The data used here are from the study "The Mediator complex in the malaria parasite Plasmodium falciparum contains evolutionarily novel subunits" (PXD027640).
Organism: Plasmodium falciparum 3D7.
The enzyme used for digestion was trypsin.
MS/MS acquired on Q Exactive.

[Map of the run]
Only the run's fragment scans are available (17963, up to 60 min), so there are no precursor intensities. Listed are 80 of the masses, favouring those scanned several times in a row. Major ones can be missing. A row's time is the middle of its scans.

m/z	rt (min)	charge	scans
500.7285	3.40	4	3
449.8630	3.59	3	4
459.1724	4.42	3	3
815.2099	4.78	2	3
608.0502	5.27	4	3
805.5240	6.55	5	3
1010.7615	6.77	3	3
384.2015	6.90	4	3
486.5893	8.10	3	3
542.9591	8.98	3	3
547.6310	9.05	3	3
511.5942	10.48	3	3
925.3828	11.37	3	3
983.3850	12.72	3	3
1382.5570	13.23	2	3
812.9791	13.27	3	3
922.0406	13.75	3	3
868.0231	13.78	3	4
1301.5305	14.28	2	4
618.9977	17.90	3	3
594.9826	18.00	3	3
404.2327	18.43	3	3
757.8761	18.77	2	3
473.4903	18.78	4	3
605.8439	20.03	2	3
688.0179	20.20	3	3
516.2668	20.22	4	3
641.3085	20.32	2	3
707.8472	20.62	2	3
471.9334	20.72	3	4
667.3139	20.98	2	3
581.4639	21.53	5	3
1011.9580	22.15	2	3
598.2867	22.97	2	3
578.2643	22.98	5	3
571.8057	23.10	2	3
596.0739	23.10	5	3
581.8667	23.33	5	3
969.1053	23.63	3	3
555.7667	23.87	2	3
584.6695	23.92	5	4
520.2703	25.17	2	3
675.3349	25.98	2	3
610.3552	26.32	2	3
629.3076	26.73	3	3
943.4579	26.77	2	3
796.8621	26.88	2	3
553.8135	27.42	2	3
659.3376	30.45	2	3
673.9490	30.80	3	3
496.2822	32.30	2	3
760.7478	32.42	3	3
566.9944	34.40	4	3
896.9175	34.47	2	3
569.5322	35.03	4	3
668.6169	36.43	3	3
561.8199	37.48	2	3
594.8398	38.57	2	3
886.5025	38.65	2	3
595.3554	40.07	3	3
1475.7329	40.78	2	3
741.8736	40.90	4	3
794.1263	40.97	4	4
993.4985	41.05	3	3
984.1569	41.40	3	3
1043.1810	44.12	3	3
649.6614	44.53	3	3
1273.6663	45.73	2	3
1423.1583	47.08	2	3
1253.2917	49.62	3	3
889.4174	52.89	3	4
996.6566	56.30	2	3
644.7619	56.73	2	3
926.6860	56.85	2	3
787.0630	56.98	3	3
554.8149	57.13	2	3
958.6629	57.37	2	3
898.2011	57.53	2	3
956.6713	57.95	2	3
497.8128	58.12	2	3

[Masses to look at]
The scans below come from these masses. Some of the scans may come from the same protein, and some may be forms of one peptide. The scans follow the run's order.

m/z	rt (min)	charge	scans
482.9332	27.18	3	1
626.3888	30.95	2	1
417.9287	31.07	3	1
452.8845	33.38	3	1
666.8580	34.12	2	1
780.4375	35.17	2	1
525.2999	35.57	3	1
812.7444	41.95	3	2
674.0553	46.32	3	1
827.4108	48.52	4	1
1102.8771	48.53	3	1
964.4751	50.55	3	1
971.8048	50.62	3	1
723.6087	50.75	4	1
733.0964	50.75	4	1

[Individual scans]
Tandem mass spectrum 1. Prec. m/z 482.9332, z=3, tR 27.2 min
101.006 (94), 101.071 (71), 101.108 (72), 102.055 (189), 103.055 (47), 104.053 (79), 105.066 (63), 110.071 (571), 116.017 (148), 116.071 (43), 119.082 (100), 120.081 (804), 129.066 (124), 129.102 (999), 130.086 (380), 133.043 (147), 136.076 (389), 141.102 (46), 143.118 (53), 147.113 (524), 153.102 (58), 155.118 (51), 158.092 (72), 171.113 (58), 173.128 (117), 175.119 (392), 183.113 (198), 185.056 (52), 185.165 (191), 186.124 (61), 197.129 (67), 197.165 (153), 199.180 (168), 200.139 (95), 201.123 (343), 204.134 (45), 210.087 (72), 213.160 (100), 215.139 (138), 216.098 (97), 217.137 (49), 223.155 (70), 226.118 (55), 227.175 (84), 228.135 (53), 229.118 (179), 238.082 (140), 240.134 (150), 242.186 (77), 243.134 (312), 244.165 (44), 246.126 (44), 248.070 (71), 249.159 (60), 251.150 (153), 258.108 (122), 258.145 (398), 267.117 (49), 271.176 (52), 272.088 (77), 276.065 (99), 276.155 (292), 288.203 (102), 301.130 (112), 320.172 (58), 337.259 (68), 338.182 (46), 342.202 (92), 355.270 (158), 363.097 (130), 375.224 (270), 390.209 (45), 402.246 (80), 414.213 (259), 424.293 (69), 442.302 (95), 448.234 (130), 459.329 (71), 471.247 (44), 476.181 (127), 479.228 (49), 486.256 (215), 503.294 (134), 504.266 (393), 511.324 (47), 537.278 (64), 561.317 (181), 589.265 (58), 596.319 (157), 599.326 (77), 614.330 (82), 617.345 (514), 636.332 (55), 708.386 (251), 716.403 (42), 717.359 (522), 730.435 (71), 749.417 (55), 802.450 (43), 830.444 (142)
Candidates, best first:
* KLLSC[Carbamidomethyl]DLIEVEK (near certain, 99%)
Protein: 40S ribosomal protein S7 (PF3D7_1302800, Q8IET7)
Ions assigned: y1 (147.113), y2 (276.155), y3 (375.224), y4 (504.266), y5 (617.345), y6 (730.435), b2 (242.186), b3 (355.270), b4 (442.302), b6 (717.359), b7 (830.444), y1-H2O (129.102), y1-NH3 (130.086), y2-H2O (258.145), y4-H2O (486.256), b3-H2O (337.259), b4-H2O (424.293), a1 (101.108), a7 (802.450), internal DLI (342.202), internal SC[Carbamidomethyl]D (363.097), internal DLIE (471.247), internal LSC[Carbamidomethyl]D (476.181), imm. E (102.055), imm. C(cam) (133.043)

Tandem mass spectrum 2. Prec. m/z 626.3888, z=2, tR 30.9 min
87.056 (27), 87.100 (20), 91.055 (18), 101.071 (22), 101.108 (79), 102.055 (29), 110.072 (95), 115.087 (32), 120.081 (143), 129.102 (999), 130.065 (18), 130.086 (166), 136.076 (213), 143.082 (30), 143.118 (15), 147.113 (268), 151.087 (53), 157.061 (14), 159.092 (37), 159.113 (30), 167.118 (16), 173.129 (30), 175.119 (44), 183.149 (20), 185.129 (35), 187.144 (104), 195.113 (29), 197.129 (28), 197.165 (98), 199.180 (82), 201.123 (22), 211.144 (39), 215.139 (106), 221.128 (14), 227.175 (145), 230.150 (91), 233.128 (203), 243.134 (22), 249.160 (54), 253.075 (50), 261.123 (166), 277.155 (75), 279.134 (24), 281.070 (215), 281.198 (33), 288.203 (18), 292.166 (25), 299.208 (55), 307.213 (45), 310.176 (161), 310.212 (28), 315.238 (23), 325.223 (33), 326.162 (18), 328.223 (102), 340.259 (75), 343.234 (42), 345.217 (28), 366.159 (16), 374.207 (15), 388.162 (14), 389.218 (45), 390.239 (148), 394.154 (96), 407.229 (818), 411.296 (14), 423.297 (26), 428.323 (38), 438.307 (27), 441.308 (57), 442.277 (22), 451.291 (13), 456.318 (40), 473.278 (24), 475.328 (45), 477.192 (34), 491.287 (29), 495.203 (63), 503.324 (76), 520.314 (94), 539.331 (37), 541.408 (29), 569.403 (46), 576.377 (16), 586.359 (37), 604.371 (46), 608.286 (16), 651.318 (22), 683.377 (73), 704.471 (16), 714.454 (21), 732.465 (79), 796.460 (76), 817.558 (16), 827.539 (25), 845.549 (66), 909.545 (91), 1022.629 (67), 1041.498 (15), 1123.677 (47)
Candidates, best first:
* KTILIYIPYK (near certain, 99%)
Protein: 40S ribosomal protein S7 (PF3D7_1302800, Q8IET7)
Ions assigned: y1 (147.113), y2 (310.176), y3 (407.229), y4 (520.314), y5 (683.377), y6 (796.460), y7 (909.545), y8 (1022.629), y9 (1123.677), b2 (230.150), b3 (343.234), b4 (456.318), b5 (569.403), b6 (732.465), b7 (845.549), y1-H2O (129.102), y1-NH3 (130.086), y2-H2O (292.166), y3-H2O (389.218), b3-H2O (325.223), b4-H2O (438.307), b6-H2O (714.454), b7-H2O (827.539), a1 (101.108), a3 (315.238), a4 (428.323), a5 (541.408), a6 (704.471), a7 (817.558), internal TIL-H2O (310.212), internal TIL (328.223), internal ILI (340.259), internal YIP (374.207), internal LIY (390.239), internal TILI (441.308), internal ILIY (503.324), imm. Y (136.076)

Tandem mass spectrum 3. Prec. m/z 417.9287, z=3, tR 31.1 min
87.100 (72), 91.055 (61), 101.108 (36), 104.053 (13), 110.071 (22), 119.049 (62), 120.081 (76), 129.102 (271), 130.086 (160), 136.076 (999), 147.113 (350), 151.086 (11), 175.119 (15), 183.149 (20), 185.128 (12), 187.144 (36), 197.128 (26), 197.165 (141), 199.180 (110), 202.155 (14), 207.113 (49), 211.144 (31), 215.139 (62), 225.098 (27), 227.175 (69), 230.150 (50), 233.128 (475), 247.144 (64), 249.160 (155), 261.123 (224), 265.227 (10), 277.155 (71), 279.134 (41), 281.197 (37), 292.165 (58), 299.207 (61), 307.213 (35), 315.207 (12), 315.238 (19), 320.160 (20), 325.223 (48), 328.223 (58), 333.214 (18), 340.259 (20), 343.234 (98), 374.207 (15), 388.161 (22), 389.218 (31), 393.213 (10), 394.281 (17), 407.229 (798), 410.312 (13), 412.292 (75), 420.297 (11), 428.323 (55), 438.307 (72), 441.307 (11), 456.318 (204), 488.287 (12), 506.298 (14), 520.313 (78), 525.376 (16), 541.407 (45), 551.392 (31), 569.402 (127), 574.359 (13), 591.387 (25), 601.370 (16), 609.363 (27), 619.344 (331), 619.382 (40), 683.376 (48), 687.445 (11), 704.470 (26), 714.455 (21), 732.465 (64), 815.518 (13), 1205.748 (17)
Same neutral mass as scan 2, in a different charge state and at about the same time. The peaks in common include that scan's b3, b4, b5, b6, y1, y3, y4 and y5.
Candidates, best first:
* KTILIYIPYK (near certain, 99%)
Protein: 40S ribosomal protein S7 (PF3D7_1302800, Q8IET7)
Ions assigned: y1 (147.113), y3 (407.229), y4 (520.313), y5 (683.376), b2 (230.150), b3 (343.234), b4 (456.318), b5 (569.402), b6 (732.465), y1-H2O (129.102), y1-NH3 (130.086), y2-H2O (292.165), y3-H2O (389.218), b3-H2O (325.223), b4-H2O (438.307), b5-H2O (551.392), b6-H2O (714.455), a1 (101.108), a2 (202.155), a3 (315.238), a4 (428.323), a5 (541.407), a6 (704.470), internal IP-CO (183.149), internal TI-CO (187.144), internal TI-H2O (197.128), internal IL-CO (199.180), internal IP (211.144), internal TI (215.139), internal IL (227.175), internal PY-CO (233.128), internal IY-CO (249.160), internal PY (261.123), internal IY (277.155), internal TIL (328.223), internal ILI (340.259), internal YIP (374.207), internal TILI (441.307), imm. Y (136.076)

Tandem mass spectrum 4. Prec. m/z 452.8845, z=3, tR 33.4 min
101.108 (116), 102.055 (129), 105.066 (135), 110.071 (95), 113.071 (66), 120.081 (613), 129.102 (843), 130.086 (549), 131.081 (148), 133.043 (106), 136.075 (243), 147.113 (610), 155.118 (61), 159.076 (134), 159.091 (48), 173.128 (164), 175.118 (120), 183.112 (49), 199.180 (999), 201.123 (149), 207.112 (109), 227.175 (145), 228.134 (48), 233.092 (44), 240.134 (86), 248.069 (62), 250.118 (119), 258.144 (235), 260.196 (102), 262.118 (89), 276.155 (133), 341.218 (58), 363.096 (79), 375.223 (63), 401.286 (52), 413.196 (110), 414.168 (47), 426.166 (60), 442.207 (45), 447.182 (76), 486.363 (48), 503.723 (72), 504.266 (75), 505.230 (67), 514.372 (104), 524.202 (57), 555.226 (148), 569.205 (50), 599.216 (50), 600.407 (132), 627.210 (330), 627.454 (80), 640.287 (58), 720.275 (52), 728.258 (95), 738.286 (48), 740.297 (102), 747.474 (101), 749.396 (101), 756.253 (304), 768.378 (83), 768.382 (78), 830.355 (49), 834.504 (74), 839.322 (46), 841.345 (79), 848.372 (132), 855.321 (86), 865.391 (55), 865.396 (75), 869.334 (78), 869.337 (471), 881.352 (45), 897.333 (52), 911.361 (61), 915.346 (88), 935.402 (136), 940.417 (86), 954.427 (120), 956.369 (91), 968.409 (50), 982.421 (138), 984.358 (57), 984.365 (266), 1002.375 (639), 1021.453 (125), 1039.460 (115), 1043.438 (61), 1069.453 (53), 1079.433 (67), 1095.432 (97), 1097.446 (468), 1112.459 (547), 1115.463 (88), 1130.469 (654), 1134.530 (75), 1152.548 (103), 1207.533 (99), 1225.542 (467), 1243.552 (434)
Relative to scan 1, the neutral mass is about 90.15 Da lighter. Recurring here: scan 1's y1, y2, y3 and y4. Shifted by that mass: that scan's b6 to 627.210 (b5 here), b7 to 740.297 (b6 here).
Candidates, best first:
* LLSC[Carbamidomethyl]DLIEVEK plus a calcium ion in place of two protons (+37.947 Da), site not determined (very likely, 90%)
Protein: 40S ribosomal protein S7 (PF3D7_1302800, Q8IET7)
Ions assigned: y1 (147.113), y2 (276.155), y3 (375.223), y4 (504.266), y7^2 (442.207), y8 (1043.438), y9 (1130.469), y10 (1243.552), b2 (227.175), b5 (627.210), b6 (740.297), b8 (982.421), y1-H2O (129.102), y1-NH3 (130.086), y2-H2O (258.144), y7-H2O (865.396), y9-H2O (1112.459), y10-H2O (1225.542), a2 (199.180), a5 (599.216), a8 (954.427), imm. K (101.108), imm. E (102.055), imm. C(cam) (133.043)

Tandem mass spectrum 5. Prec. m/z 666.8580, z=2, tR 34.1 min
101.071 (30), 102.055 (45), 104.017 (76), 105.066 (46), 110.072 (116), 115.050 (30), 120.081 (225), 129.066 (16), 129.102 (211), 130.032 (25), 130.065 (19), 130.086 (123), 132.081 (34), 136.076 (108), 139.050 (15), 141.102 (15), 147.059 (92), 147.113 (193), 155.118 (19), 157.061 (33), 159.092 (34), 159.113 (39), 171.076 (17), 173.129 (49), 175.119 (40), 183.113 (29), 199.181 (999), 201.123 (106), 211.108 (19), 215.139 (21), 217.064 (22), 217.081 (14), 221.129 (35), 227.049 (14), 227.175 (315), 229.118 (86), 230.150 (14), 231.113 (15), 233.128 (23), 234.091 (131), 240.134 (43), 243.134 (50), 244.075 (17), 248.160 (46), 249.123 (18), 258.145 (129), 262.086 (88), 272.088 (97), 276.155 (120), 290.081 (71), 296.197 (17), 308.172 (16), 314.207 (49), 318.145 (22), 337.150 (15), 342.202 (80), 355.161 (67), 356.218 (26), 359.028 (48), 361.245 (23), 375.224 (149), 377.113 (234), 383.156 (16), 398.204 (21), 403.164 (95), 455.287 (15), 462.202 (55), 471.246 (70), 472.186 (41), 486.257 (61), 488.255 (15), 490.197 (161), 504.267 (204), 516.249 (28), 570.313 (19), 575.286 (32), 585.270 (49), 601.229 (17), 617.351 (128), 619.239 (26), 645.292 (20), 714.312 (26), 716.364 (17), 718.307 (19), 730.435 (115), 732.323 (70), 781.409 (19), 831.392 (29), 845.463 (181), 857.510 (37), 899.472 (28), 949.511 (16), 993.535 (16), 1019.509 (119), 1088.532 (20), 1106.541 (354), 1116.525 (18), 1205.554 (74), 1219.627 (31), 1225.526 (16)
Relative to scan 4, this peptide measures about 23.93 Da lighter. Shared peaks include scan 4's b2, y1, y2, y3 and y4. Moved by the same mass: scan 4's b6 to 716.364, y8 to 1019.509, y9 to 1106.541, y10 to 1219.627.
Candidates, best first:
* LLSC[Propionamide]DLIEVEK (very likely, 90%)
Protein: 40S ribosomal protein S7 (PF3D7_1302800, Q8IET7)
Ions assigned: y1 (147.113), y2 (276.155), y3 (375.224), y4 (504.267), y5 (617.351), y6 (730.435), y7 (845.463), y8 (1019.509), y9 (1106.541), y10 (1219.627), b2 (227.175), b3 (314.207), b4 (488.255), b6 (716.364), y1-H2O (129.102), y1-NH3 (130.086), y2-H2O (258.145), y4-H2O (486.257), y9-H2O (1088.532), b3-H2O (296.197), b5-H2O (585.270), a2 (199.181), internal LS-CO (173.129), internal LS-H2O (183.113), internal LS (201.123), internal IE-CO (215.139), internal DL (229.118), internal SC[Propionamide]-CO (234.091), internal IE (243.134), internal SC[Propionamide]-H2O (244.075), internal SC[Propionamide] (262.086), internal C[Propionamide]D (290.081), internal DLI (342.202), internal LIE (356.218), internal SC[Propionamide]D (377.113), internal C[Propionamide]DL (403.164), internal LIEV (455.287), internal DLIE (471.246), internal LSC[Propionamide]D (490.197), internal C[Propionamide]DLI (516.249), imm. E (102.055)

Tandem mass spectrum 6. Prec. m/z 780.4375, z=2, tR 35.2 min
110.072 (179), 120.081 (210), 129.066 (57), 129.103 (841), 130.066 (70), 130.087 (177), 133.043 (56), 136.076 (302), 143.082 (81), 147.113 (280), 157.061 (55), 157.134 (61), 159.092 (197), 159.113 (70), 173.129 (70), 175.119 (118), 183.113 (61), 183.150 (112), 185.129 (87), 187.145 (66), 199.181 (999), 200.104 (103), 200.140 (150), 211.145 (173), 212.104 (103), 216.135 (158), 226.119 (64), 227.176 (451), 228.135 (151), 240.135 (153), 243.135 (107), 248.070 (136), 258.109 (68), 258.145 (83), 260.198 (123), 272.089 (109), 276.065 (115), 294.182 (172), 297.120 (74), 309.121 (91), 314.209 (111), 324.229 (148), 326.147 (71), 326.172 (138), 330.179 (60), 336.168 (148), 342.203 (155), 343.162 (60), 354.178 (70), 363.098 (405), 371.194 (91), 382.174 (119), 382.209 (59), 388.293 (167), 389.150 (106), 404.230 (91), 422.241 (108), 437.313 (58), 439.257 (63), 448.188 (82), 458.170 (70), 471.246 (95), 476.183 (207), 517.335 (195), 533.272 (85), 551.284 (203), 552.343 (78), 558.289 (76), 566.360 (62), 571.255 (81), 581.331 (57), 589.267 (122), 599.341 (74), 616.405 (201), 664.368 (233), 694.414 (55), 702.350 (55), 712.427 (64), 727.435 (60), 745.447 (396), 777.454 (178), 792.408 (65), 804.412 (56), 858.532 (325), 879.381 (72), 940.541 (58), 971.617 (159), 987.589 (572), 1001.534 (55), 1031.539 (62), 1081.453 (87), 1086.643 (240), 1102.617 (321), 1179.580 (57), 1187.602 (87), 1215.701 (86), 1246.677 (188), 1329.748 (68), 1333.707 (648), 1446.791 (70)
Relative to scan 4, the neutral mass is about 203.23 Da heavier. The peaks in common include scan 4's b2 and y1. Shifted by that mass: scan 4's y8 to 1246.677 (y10 here), y9 to 1333.707 (y11 here), y10 to 1446.791 (y12 here).
Candidates, best first:
* LLSC[Carbamidomethyl]DLIEVEKLK (near certain, 99%)
Protein: 40S ribosomal protein S7 (PF3D7_1302800, Q8IET7)
Ions assigned: y1 (147.113), y2 (260.198), y3 (388.293), y4 (517.335), y5 (616.405), y6 (745.447), y7 (858.532), y8 (971.617), y9 (1086.643), y10 (1246.677), y11 (1333.707), y12 (1446.791), b2 (227.176), b3 (314.209), b5 (589.267), b6 (702.350), y1-H2O (129.103), y1-NH3 (130.087), y6-H2O (727.435), b5-H2O (571.255), a2 (199.181), internal DLI (342.203), internal SC[Carbamidomethyl]D (363.098), internal C[Carbamidomethyl]DL (389.150), internal DLIE (471.246), internal LSC[Carbamidomethyl]D (476.183), imm. C(cam) (133.043)

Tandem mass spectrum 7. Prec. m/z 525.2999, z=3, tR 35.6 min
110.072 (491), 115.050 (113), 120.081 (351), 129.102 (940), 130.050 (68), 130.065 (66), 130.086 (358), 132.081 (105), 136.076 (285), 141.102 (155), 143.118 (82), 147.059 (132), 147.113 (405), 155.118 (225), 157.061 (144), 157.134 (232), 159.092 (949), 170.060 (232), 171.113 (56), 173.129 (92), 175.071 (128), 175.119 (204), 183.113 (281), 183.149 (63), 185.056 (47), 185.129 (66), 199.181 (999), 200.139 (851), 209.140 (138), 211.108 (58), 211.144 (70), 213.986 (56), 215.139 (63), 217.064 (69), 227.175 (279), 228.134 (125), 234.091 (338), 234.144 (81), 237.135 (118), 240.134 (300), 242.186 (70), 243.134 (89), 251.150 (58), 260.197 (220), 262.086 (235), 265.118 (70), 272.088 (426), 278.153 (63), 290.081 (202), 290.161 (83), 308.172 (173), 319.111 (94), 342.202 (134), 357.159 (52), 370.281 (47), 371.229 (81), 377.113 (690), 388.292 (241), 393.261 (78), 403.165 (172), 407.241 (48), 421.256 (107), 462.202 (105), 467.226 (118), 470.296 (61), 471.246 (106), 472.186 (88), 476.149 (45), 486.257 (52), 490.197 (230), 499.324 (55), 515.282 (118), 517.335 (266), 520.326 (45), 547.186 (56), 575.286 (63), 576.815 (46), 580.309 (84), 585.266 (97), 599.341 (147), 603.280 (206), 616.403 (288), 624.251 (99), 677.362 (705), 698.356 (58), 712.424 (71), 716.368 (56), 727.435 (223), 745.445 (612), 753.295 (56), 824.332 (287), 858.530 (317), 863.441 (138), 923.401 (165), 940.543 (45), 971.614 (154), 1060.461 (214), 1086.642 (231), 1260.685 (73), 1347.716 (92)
Against scan 6, the neutral mass is about 14.02 Da heavier. Shared peaks include that scan's y2, y3, y4, y5, y6, y7, y8 and y9. Moved by the same mass: scan 6's b5 to 603.280, b6 to 716.368, y10 to 1260.685, y11 to 1347.716.
Candidates, best first:
* LLSC[Propionamide]DLIEVEKLK (very likely, 90%)
Protein: 40S ribosomal protein S7 (PF3D7_1302800, Q8IET7)
Ions assigned: y1 (147.113), y2 (260.197), y3 (388.292), y4 (517.335), y5 (616.403), y6 (745.445), y7 (858.530), y8 (971.614), y9 (1086.642), y10 (1260.685), y11 (1347.716), b2 (227.175), b5 (603.280), b6 (716.368), y1-H2O (129.102), y1-NH3 (130.086), y2-H2O (242.186), y3-H2O (370.281), y4-H2O (499.324), y6-H2O (727.435), y7-NH3^2 (421.256), b5-H2O (585.266), b6-H2O (698.356), a2 (199.181), a5 (575.286), internal DLI (342.202), internal EKL (371.229), internal SC[Propionamide]D (377.113), internal C[Propionamide]DL (403.165), internal VEKL (470.296), internal DLIE (471.246), internal EVEK (486.257), internal LSC[Propionamide]D (490.197)

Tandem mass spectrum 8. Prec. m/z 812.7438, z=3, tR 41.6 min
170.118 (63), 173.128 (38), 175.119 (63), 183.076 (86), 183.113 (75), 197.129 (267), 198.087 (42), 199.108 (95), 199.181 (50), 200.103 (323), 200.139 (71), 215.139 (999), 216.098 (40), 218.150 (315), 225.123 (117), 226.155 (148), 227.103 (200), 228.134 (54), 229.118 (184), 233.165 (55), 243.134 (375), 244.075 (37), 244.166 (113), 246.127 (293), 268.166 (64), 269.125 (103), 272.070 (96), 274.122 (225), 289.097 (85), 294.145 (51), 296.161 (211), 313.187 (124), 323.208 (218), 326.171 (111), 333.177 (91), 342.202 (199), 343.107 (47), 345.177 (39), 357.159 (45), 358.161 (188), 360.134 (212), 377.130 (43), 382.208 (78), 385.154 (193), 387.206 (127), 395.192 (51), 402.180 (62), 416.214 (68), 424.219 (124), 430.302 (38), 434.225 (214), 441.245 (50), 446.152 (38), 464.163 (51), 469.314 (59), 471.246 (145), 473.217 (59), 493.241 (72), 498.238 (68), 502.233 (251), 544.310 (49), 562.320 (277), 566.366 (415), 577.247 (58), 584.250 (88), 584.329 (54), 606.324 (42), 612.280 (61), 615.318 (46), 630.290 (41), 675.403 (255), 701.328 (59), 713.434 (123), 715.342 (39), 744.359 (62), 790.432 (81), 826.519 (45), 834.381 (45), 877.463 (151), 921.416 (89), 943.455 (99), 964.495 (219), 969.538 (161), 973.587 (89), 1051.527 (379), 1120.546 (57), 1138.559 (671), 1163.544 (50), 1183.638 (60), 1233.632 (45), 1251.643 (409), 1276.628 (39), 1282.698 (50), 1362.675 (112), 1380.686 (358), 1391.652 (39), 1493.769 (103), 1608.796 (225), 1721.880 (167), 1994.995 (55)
Candidates, best first:
* EIAQC[Carbamidomethyl]LLDIELSSSSDIKTDAK (near certain, 99%)
Protein: 40S ribosomal protein S7 (PF3D7_1302800, Q8IET7)
Ions assigned: y2 (218.150), y3 (333.177), y4 (434.225), y5 (562.320), y6 (675.403), y7 (790.432), y8 (877.463), y9 (964.495), y10 (1051.527), y11 (1138.559), y12 (1251.643), y13 (1380.686), y14 (1493.769), y15 (1608.796), y16 (1721.880), y18 (1994.995), b2 (243.134), b6 (715.342), b8 (943.455), y2-H2O (200.139), y4-H2O (416.214), y5-H2O (544.310), y7-NH3^2 (387.206), y11-H2O (1120.546), y12-H2O (1233.632), y13-H2O (1362.675), b2-H2O (225.123), b3-H2O (296.161), b4-H2O (424.219), b5-H2O (584.250), a2 (215.139), internal AQ (200.103), internal LD (229.118), internal C[Carbamidomethyl]L-CO (246.127), internal C[Carbamidomethyl]L (274.122), internal QC[Carbamidomethyl] (289.097), internal IAQ (313.187), internal LLD (342.202), internal KTD (345.177), internal DIE (358.161), internal AQC[Carbamidomethyl] (360.134), internal SSSD (377.130), internal QC[Carbamidomethyl]L (402.180), internal LDIE (471.246), internal IAQC[Carbamidomethyl] (473.217), internal C[Carbamidomethyl]LLD (502.233)

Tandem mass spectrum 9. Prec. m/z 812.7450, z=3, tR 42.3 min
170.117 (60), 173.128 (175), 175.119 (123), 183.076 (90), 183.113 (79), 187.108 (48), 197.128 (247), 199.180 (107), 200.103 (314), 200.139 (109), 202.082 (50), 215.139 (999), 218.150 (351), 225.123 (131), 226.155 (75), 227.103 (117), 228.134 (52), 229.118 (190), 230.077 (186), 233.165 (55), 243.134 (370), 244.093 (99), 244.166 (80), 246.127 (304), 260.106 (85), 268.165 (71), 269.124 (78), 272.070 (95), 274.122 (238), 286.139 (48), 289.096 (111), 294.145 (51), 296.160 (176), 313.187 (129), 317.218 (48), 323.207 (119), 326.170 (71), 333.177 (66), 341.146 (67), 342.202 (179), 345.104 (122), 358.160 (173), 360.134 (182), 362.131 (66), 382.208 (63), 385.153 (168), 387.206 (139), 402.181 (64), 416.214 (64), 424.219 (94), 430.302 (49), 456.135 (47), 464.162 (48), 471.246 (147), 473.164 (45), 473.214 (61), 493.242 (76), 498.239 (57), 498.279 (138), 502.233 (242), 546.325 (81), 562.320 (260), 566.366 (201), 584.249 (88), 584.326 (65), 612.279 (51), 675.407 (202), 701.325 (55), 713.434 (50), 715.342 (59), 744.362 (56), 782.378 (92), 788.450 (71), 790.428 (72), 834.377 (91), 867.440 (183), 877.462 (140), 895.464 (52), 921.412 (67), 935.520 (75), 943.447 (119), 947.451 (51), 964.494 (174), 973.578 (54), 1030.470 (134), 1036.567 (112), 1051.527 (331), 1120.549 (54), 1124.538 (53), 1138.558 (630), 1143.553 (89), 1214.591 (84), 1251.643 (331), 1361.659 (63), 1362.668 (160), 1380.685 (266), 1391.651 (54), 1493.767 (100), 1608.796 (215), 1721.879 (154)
The same precursor as scan 8. Shared peaks include that scan's y9, y10, y11, y12, y13, y14, y15 and y16.
Candidates, best first:
* EIAQC[Carbamidomethyl]LLDIELSSSSDIKTDAK (near certain, 99%)
Protein: 40S ribosomal protein S7 (PF3D7_1302800, Q8IET7)
Ions assigned: y2 (218.150), y3 (333.177), y5 (562.320), y6 (675.407), y7 (790.428), y8 (877.462), y9 (964.494), y10 (1051.527), y11 (1138.558), y12 (1251.643), y13 (1380.685), y14 (1493.767), y15 (1608.796), y16 (1721.879), b2 (243.134), b6 (715.342), b8 (943.447), y2-H2O (200.139), y4-H2O (416.214), y7-NH3^2 (387.206), y11-H2O (1120.549), y13-H2O (1362.668), b2-H2O (225.123), b3-H2O (296.160), b4-H2O (424.219), b5-H2O (584.249), a2 (215.139), internal AQ (200.103), internal LD (229.118), internal C[Carbamidomethyl]L-CO (246.127), internal C[Carbamidomethyl]L (274.122), internal QC[Carbamidomethyl] (289.096), internal IAQ (313.187), internal LLD (342.202), internal DIE (358.160), internal AQC[Carbamidomethyl] (360.134), internal QC[Carbamidomethyl]L (402.181), internal LDIE (471.246), internal IAQC[Carbamidomethyl] (473.214), internal C[Carbamidomethyl]LLD (502.233)
Looks chimeric with: SLTGHSQAINDVSISSDGLFALSGSWDHSVR [z=4] - y1 (175.119), y4 (498.279), b8 (782.378), b9 (895.464), y9 (1030.470), b11 (1124.538), y10 (1143.553), y11 (1214.591), y12 (1361.659)

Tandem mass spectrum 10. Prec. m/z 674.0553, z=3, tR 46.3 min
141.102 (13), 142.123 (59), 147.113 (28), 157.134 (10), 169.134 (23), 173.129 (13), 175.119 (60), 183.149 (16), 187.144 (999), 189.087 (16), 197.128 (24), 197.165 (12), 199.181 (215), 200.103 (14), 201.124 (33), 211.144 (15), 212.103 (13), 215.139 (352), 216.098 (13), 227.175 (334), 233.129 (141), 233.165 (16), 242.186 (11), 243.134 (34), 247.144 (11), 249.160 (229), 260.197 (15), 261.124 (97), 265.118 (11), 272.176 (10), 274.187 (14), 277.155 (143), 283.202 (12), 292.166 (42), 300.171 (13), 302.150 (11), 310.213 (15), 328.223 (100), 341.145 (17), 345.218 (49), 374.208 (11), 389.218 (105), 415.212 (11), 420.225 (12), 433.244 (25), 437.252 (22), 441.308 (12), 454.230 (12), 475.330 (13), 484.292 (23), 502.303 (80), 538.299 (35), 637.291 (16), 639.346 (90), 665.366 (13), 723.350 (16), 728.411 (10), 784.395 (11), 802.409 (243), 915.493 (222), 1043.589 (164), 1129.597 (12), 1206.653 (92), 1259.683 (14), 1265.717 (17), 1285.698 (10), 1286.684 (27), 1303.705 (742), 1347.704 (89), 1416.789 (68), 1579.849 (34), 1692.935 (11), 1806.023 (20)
Candidates, best first:
* TILIYIPYKIYTTYVR (near certain, 99%)
Protein: 40S ribosomal protein S7 (PF3D7_1302800, Q8IET7)
Ions assigned: y1 (175.119), y2 (274.187), y3 (437.252), y4 (538.299), y5 (639.346), y6 (802.409), y7 (915.493), y8 (1043.589), y9 (1206.653), y10 (1303.705), y11 (1416.789), y12 (1579.849), y13 (1692.935), y14 (1806.023), b2 (215.139), b3 (328.223), b4 (441.308), y3-NH3 (420.225), y6-H2O (784.395), y10-H2O (1285.698), y10-NH3 (1286.684), b2-H2O (197.128), b3-H2O (310.213), a2 (187.144), internal IP-CO (183.149), internal IL-CO (199.181), internal IP (211.144), internal IL (227.175), internal PY-CO (233.129), internal KI (242.186), internal IY-CO (249.160), internal PY (261.124), internal YT (265.118), internal IY (277.155), internal YK (292.166), internal YIP (374.208), internal PYK (389.218), internal IPYK (502.303), internal PYKIY (665.366)

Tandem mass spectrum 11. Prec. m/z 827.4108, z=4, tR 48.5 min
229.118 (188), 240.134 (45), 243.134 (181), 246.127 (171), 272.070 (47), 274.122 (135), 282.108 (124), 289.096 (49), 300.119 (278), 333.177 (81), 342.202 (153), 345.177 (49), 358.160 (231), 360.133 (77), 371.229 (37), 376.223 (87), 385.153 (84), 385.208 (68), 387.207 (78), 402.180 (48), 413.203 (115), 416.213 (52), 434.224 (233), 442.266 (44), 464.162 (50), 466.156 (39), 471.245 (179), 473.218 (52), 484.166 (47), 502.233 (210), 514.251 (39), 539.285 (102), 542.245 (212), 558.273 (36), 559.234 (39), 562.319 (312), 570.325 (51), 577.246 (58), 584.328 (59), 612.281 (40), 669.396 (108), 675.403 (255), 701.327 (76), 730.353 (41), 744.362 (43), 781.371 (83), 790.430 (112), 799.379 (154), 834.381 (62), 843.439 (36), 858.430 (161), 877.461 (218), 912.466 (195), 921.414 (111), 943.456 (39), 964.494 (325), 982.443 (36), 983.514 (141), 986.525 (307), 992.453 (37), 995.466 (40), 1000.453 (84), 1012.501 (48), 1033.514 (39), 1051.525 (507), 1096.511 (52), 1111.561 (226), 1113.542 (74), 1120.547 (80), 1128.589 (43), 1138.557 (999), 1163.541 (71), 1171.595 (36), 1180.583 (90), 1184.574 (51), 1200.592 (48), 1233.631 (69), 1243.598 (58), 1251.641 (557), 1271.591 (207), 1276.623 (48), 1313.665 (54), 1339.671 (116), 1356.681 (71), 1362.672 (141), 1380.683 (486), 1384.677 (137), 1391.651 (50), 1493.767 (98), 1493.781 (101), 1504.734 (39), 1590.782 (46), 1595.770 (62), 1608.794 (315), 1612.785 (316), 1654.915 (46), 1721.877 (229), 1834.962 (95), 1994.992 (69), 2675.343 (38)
Relative to scan 9, the neutral mass is about 870.40 Da heavier. Shared peaks include that scan's y9, y10, y11, y12, y13, y14, y15 and y16. Shifted by that mass: scan 9's b2 to 1113.542 (b10 here).
Candidates, best first:
* SNPSDLEKEIAQC[Carbamidomethyl]LLDIELSSSSDIKTDAK (near certain, 99%)
Protein: 40S ribosomal protein S7 (PF3D7_1302800, Q8IET7)
Ions assigned: y3 (333.177), y4 (434.224), y5 (562.319), y6 (675.403), y7 (790.430), y8 (877.461), y9 (964.494), y10 (1051.525), y11 (1138.557), y12 (1251.641), y13 (1380.683), y14 (1493.767), y15 (1608.794), y16 (1721.877), y17 (1834.962), y18 (1994.992), b9 (1000.453), b10 (1113.542), b11 (1184.574), y4-H2O (416.213), y7-NH3^2 (387.207), y10-H2O (1033.514), y11-H2O (1120.547), y12-H2O (1233.631), y13-H2O (1362.672), y15-H2O (1590.782), y24-H2O (2675.343), b3-NH3 (282.108), b5-NH3 (484.166), b9-H2O (982.443), b10-NH3 (1096.511), internal DL (229.118), internal LE (243.134), internal C[Carbamidomethyl]L-CO (246.127), internal C[Carbamidomethyl]L (274.122), internal QC[Carbamidomethyl] (289.096), internal PSD (300.119), internal LLD (342.202), internal KTD (345.177), internal DLE (358.160), internal AQC[Carbamidomethyl] (360.133), internal LEK (371.229), internal QC[Carbamidomethyl]L (402.180), internal PSDL (413.203), internal KEIA (442.266), internal LDIE (471.245), internal IAQC[Carbamidomethyl] (473.218), internal C[Carbamidomethyl]LLD (502.233), internal PSDLE (542.245)

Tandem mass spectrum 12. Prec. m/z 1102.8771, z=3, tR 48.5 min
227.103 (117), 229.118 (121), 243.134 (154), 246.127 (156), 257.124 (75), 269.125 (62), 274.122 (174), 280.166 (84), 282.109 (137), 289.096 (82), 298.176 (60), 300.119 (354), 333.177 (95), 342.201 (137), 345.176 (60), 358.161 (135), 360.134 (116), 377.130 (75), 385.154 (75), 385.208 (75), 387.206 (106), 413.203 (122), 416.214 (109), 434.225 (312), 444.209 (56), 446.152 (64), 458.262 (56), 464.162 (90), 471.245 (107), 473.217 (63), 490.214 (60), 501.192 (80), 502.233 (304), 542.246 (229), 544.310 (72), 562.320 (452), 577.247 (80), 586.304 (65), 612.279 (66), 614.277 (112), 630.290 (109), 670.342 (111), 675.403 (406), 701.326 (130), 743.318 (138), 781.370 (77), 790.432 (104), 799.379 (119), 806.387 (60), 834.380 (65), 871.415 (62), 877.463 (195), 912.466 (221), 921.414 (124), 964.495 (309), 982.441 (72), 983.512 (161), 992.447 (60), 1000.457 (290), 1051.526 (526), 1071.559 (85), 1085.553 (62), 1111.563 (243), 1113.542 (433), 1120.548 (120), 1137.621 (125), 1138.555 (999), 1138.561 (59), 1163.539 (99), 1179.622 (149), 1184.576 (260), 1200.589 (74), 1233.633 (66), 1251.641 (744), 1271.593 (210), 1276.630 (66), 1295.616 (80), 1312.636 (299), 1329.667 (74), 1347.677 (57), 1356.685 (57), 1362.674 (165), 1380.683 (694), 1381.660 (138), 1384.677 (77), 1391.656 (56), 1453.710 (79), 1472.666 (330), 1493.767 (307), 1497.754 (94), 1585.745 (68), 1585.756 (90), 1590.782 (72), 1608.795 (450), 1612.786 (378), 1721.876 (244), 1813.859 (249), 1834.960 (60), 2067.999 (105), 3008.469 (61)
Same neutral mass as scan 11, at another charge and at about the same time. Recurring here: that scan's y10, y11, y12, y13, y14, y15, y16 and y17.
Candidates, best first:
* SNPSDLEKEIAQC[Carbamidomethyl]LLDIELSSSSDIKTDAK (near certain, 99%)
Protein: 40S ribosomal protein S7 (PF3D7_1302800, Q8IET7)
Ions assigned: y3 (333.177), y4 (434.225), y5 (562.320), y6 (675.403), y7 (790.432), y8 (877.463), y9 (964.495), y10 (1051.526), y11 (1138.561), y12 (1251.641), y13 (1380.683), y14 (1493.767), y15 (1608.795), y16 (1721.876), y17 (1834.960), y27 (3008.469), b5 (501.192), b6 (614.277), b7 (743.318), b8 (871.415), b9 (1000.457), b10 (1113.542), b11 (1184.576), b12 (1312.636), b13 (1472.666), b14 (1585.756), b16 (1813.859), y4-H2O (416.214), y5-H2O (544.310), y7-NH3^2 (387.206), y11-H2O (1120.548), y12-H2O (1233.633), y13-H2O (1362.674), y15-H2O (1590.782), b3-NH3 (282.109), b9-H2O (982.441), b12-NH3 (1295.616), a10 (1085.553), internal DL (229.118), internal LE (243.134), internal C[Carbamidomethyl]L-CO (246.127), internal C[Carbamidomethyl]L (274.122), internal QC[Carbamidomethyl] (289.096), internal PSD (300.119), internal LLD (342.201), internal KTD (345.176), internal DLE (358.161), internal AQC[Carbamidomethyl] (360.134), internal SSSD (377.130), internal PSDL (413.203), internal DIKT (458.262), internal LDIE (471.245), internal IAQC[Carbamidomethyl] (473.217), internal C[Carbamidomethyl]LLD (502.233), internal PSDLE (542.246), internal PSDLEK (670.342)

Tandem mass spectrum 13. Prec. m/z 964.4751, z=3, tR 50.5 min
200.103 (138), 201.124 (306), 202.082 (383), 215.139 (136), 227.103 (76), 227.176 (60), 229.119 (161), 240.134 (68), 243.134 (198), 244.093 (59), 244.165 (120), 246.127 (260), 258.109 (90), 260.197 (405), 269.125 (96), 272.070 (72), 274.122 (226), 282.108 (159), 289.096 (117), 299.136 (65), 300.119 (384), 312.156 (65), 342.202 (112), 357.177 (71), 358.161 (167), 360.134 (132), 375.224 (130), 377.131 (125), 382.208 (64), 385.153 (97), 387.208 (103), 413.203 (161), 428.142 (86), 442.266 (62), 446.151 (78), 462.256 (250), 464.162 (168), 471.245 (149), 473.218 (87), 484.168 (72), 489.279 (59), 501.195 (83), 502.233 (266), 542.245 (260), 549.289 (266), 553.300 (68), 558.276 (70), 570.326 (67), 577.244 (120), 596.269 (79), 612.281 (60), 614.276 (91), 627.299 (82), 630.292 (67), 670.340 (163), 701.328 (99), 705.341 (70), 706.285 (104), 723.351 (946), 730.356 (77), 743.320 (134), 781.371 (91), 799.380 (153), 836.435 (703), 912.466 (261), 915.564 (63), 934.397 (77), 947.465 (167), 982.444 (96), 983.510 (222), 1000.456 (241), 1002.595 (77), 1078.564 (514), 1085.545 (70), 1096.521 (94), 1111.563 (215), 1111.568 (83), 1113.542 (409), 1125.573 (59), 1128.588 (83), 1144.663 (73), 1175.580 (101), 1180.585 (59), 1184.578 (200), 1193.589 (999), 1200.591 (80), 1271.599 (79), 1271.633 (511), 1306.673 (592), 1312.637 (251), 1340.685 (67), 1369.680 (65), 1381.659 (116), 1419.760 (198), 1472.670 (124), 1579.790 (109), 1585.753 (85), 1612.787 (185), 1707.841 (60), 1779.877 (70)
Relative to scan 12, this peptide measures about 415.21 Da lighter. Shared peaks include scan 12's b6, b7, b9, b10, b11, b12, b13 and b14. Moved by the same mass: that scan's y6 to 260.197 (y2 here), y7 to 375.224 (y3 here), y8 to 462.256 (y4 here), y9 to 549.289 (y5 here), y11 to 723.351 (y7 here).
Candidates, best first:
* SNPSDLEKEIAQC[Carbamidomethyl]LLDIELSSSSDIK (near certain, 99%)
Protein: 40S ribosomal protein S7 (PF3D7_1302800, Q8IET7)
Ions assigned: y2 (260.197), y3 (375.224), y4 (462.256), y5 (549.289), y7 (723.351), y8 (836.435), y10 (1078.564), y11 (1193.589), y12 (1306.673), y13 (1419.760), y14 (1579.790), y15 (1707.841), b2 (202.082), b3 (299.136), b5 (501.195), b6 (614.276), b7 (743.320), b9 (1000.456), b10 (1113.542), b11 (1184.578), b12 (1312.637), b13 (1472.670), b14 (1585.753), y7-H2O (705.341), y9-H2O (947.465), y11-H2O (1175.580), b3-NH3 (282.108), b5-NH3 (484.168), b6-H2O (596.269), b9-H2O (982.444), b10-NH3 (1096.521), a10 (1085.545), internal AQ (200.103), internal LS (201.124), internal LE-CO (215.139), internal LL (227.176), internal DL (229.119), internal LE (243.134), internal C[Carbamidomethyl]L-CO (246.127), internal C[Carbamidomethyl]L (274.122), internal QC[Carbamidomethyl] (289.096), internal PSD (300.119), internal LLD (342.202), internal DLE (358.161), internal AQC[Carbamidomethyl] (360.134), internal SSSD (377.131), internal C[Carbamidomethyl]LL (387.208), internal PSDL (413.203), internal KEIA (442.266), internal LDIE (471.245), internal IAQC[Carbamidomethyl] (473.218), internal C[Carbamidomethyl]LLD (502.233), internal PSDLE (542.245), internal PSDLEK (670.340)

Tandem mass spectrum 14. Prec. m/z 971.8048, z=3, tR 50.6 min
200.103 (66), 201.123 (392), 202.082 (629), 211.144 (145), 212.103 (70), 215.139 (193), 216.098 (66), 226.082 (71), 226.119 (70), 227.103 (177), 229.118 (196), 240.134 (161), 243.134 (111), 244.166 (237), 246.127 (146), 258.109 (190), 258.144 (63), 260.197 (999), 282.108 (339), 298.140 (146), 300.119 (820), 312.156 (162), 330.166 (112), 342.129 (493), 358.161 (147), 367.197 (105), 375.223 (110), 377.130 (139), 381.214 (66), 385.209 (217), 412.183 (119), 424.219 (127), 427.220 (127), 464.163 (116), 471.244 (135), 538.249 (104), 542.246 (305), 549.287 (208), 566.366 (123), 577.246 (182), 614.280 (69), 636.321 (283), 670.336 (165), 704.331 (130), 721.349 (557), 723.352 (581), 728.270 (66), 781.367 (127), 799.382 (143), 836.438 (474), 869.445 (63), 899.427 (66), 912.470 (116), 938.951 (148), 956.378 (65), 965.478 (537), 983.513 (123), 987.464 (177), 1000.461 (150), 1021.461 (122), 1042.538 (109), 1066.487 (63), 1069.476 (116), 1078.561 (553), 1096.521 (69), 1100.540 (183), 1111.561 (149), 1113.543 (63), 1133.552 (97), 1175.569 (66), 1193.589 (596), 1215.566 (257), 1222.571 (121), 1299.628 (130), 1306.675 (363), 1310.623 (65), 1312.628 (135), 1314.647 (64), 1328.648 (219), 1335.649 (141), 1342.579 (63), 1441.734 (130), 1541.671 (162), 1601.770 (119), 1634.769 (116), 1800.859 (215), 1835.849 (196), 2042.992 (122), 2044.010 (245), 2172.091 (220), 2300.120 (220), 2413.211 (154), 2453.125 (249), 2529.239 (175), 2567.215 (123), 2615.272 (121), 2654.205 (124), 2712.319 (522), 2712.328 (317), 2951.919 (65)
Against scan 13, the neutral mass is about 21.99 Da heavier. The peaks in common include scan 13's b10, b12, y2, y3, y5, y7, y8 and y10. Moved by the same mass: that scan's y11 to 1215.566, y12 to 1328.648, y13 to 1441.734, y14 to 1601.770.
Candidates, best first:
* SNPSDLEKEIAQC[Carbamidomethyl]LLDIELSSSSDIK, carrying a sodium ion in place of a proton (+21.982 Da) at an undetermined site (very likely, 90%)
Protein: 40S ribosomal protein S7 (PF3D7_1302800, Q8IET7)
Ions assigned: y2 (260.197), y3 (375.223), y5 (549.287), y6 (636.321), y7 (723.352), y8 (836.438), y9 (965.478), y10 (1078.561), y11 (1215.566), y12 (1328.648), y13 (1441.734), y14 (1601.770), y16 (1800.859), y18 (2042.992), y20 (2300.120), y21 (2413.211), y23 (2615.272), y24 (2712.328), b2 (202.082), b6 (614.280), b9 (1000.461), b10 (1113.543), b12 (1312.628), b16 (1835.849), b24 (2654.205), y23-NH3^2 (1299.628), b3-NH3 (282.108), b10-NH3 (1096.521), internal PSD (300.119), internal ELS-H2O (312.156), internal ELS (330.166), internal DLE (358.161), internal SSSD (377.130), internal PSDLE (542.246), internal PSDLEK (670.336), y18+i (2044.010)

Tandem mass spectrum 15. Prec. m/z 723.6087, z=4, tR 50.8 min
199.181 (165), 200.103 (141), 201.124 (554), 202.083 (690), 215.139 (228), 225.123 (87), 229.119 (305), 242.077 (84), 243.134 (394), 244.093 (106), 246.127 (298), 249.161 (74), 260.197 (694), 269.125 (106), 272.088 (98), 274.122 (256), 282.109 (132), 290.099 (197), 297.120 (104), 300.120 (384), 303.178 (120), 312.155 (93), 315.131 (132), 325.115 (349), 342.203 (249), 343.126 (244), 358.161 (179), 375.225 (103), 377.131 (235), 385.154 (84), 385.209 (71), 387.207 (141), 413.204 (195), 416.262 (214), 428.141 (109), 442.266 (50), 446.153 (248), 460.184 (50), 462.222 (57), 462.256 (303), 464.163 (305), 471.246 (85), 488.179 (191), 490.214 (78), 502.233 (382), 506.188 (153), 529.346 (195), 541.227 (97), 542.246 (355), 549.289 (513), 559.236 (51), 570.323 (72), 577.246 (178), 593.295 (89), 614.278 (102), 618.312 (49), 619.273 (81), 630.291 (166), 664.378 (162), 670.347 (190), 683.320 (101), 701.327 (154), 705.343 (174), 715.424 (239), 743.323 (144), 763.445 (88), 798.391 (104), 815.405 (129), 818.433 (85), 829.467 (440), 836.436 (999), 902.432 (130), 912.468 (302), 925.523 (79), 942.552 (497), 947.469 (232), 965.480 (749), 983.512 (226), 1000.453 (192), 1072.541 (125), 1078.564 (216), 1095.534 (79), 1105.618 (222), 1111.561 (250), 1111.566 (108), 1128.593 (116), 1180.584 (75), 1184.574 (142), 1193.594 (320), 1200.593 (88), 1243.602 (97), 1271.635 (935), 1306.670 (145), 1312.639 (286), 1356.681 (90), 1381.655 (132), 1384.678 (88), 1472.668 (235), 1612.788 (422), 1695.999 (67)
Same neutral mass as scan 13, in a different charge state and at about the same time. Recurring here: scan 13's y2, y3, y4, y5, y8, y10, y11 and y12.
Candidates, best first:
* SNPSDLEKEIAQC[Carbamidomethyl]LLDIELSSSSDIK (near certain, 99%)
Protein: 40S ribosomal protein S7 (PF3D7_1302800, Q8IET7)
Ions assigned: y2 (260.197), y3 (375.225), y4 (462.256), y5 (549.289), y8 (836.436), y9 (965.480), y10 (1078.564), y11 (1193.594), y12 (1306.670), b2 (202.083), b6 (614.278), b7 (743.323), b9 (1000.453), b11 (1184.574), b12 (1312.639), b13 (1472.668), y6-H2O (618.312), y7-H2O (705.343), y8-H2O (818.433), y9-H2O (947.469), b3-NH3 (282.109), b10-H2O (1095.534), internal SSD-H2O (272.088), internal SSD (290.099), internal PSD (300.120), internal LLD (342.203), internal DLE (358.161), internal SSSD (377.131), internal C[Carbamidomethyl]LL (387.207), internal PSDL (413.204), internal KEIA (442.266), internal LDIE (471.246), internal C[Carbamidomethyl]LLD (502.233), internal PSDLE (542.246)

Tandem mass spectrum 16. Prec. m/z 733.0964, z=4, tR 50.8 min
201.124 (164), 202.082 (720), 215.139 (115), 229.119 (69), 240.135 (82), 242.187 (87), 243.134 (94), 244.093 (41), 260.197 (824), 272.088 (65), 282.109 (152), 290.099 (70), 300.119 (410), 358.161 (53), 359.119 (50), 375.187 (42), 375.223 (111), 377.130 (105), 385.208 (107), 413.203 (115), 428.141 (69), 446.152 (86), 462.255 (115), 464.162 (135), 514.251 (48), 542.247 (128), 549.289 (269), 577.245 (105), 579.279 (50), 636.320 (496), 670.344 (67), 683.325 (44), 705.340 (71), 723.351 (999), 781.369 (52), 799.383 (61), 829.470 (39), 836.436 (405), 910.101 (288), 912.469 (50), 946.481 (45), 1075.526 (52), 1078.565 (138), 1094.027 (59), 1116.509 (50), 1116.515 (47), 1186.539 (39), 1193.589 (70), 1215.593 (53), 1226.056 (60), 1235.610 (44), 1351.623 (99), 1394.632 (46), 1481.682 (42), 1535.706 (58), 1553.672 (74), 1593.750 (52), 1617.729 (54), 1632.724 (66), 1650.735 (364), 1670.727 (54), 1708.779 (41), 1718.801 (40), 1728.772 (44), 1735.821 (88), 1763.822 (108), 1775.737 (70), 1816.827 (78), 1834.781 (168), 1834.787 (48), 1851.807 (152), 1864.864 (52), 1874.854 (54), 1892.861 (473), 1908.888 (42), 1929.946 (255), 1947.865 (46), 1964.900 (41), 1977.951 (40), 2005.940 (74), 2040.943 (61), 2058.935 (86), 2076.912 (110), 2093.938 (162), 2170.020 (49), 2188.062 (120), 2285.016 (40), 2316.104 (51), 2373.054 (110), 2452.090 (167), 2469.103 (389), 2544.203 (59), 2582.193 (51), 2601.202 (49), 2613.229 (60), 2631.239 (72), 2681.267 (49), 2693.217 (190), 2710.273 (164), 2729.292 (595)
Against scan 15, this peptide measures about 37.95 Da heavier. Shared peaks include that scan's b2, y2, y3, y4, y5, y8 and y10.
Candidates, best first:
* SNPSDLEKEIAQC[Carbamidomethyl]LLDIELSSSSDIK + a calcium ion in place of two protons (+37.947 Da) (site open) (very likely, 90%)
Protein: 40S ribosomal protein S7 (PF3D7_1302800, Q8IET7)
Ions assigned: y2 (260.197), y3 (375.223), y4 (462.255), y5 (549.289), y6 (636.320), y7 (723.351), y8 (836.436), y10 (1078.565), y14 (1617.729), y16 (1816.827), y19^2 (1094.027), y20 (2316.104), y22 (2544.203), y23 (2631.239), y24^3 (910.101), b2 (202.082), b16 (1851.807), b17 (1964.900), b18 (2093.938), y2-H2O (242.187), y7-H2O (705.340), y15-NH3 (1728.772), y18-H2O (2040.943), y19-NH3 (2170.020), y23-H2O (2613.229), y24-H2O (2710.273), b3-NH3 (282.109), b16-NH3 (1834.787), b17-NH3 (1947.865), b18-NH3 (2076.912), b22-NH3^2 (1226.056), internal LS (201.124), internal LE-CO (215.139), internal DL (229.119), internal LE (243.134), internal SSD-H2O (272.088), internal SSD (290.099), internal PSD (300.119), internal DLE (358.161), internal LSSS (375.187), internal SSSD (377.130), internal PSDL (413.203), internal PSDLE (542.247), internal PSDLEK (670.344)

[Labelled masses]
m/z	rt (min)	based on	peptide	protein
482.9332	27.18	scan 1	KLLSC[Carbamidomethyl]DLIEVEK	40S ribosomal protein S7 (Q8IET7)
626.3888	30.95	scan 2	KTILIYIPYK	40S ribosomal protein S7 (Q8IET7)
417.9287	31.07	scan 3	KTILIYIPYK	40S ribosomal protein S7 (Q8IET7)
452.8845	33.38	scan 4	LLSC[Carbamidomethyl]DLIEVEK plus a calcium ion in place of two protons (+37.947 Da), site not determined	40S ribosomal protein S7 (Q8IET7)
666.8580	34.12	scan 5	LLSC[Propionamide]DLIEVEK	40S ribosomal protein S7 (Q8IET7)
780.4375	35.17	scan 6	LLSC[Carbamidomethyl]DLIEVEKLK	40S ribosomal protein S7 (Q8IET7)
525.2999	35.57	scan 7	LLSC[Propionamide]DLIEVEKLK	40S ribosomal protein S7 (Q8IET7)
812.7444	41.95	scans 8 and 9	EIAQC[Carbamidomethyl]LLDIELSSSSDIKTDAK	40S ribosomal protein S7 (Q8IET7)
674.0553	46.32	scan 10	TILIYIPYKIYTTYVR	40S ribosomal protein S7 (Q8IET7)
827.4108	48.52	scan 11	SNPSDLEKEIAQC[Carbamidomethyl]LLDIELSSSSDIKTDAK	40S ribosomal protein S7 (Q8IET7)
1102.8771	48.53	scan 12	SNPSDLEKEIAQC[Carbamidomethyl]LLDIELSSSSDIKTDAK	40S ribosomal protein S7 (Q8IET7)
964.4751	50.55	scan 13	SNPSDLEKEIAQC[Carbamidomethyl]LLDIELSSSSDIK	40S ribosomal protein S7 (Q8IET7)
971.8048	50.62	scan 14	SNPSDLEKEIAQC[Carbamidomethyl]LLDIELSSSSDIK, carrying a sodium ion in place of a proton (+21.982 Da) at an undetermined site	40S ribosomal protein S7 (Q8IET7)
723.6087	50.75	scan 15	SNPSDLEKEIAQC[Carbamidomethyl]LLDIELSSSSDIK	40S ribosomal protein S7 (Q8IET7)
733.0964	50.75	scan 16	SNPSDLEKEIAQC[Carbamidomethyl]LLDIELSSSSDIK plus a calcium ion in place of two protons (+37.947 Da), site not determined	40S ribosomal protein S7 (Q8IET7)

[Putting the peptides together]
- Scans 1, 2, 3, 4, 5, 6, 7, 8, 9, 10, 11, 12, 13, 14, 15 and 16: 8 peptides of 40S ribosomal protein S7 (PF3D7_1302800, Q8IET7). These scans cover residues 11-40, 43-56 and 58-74 of its 194 residues.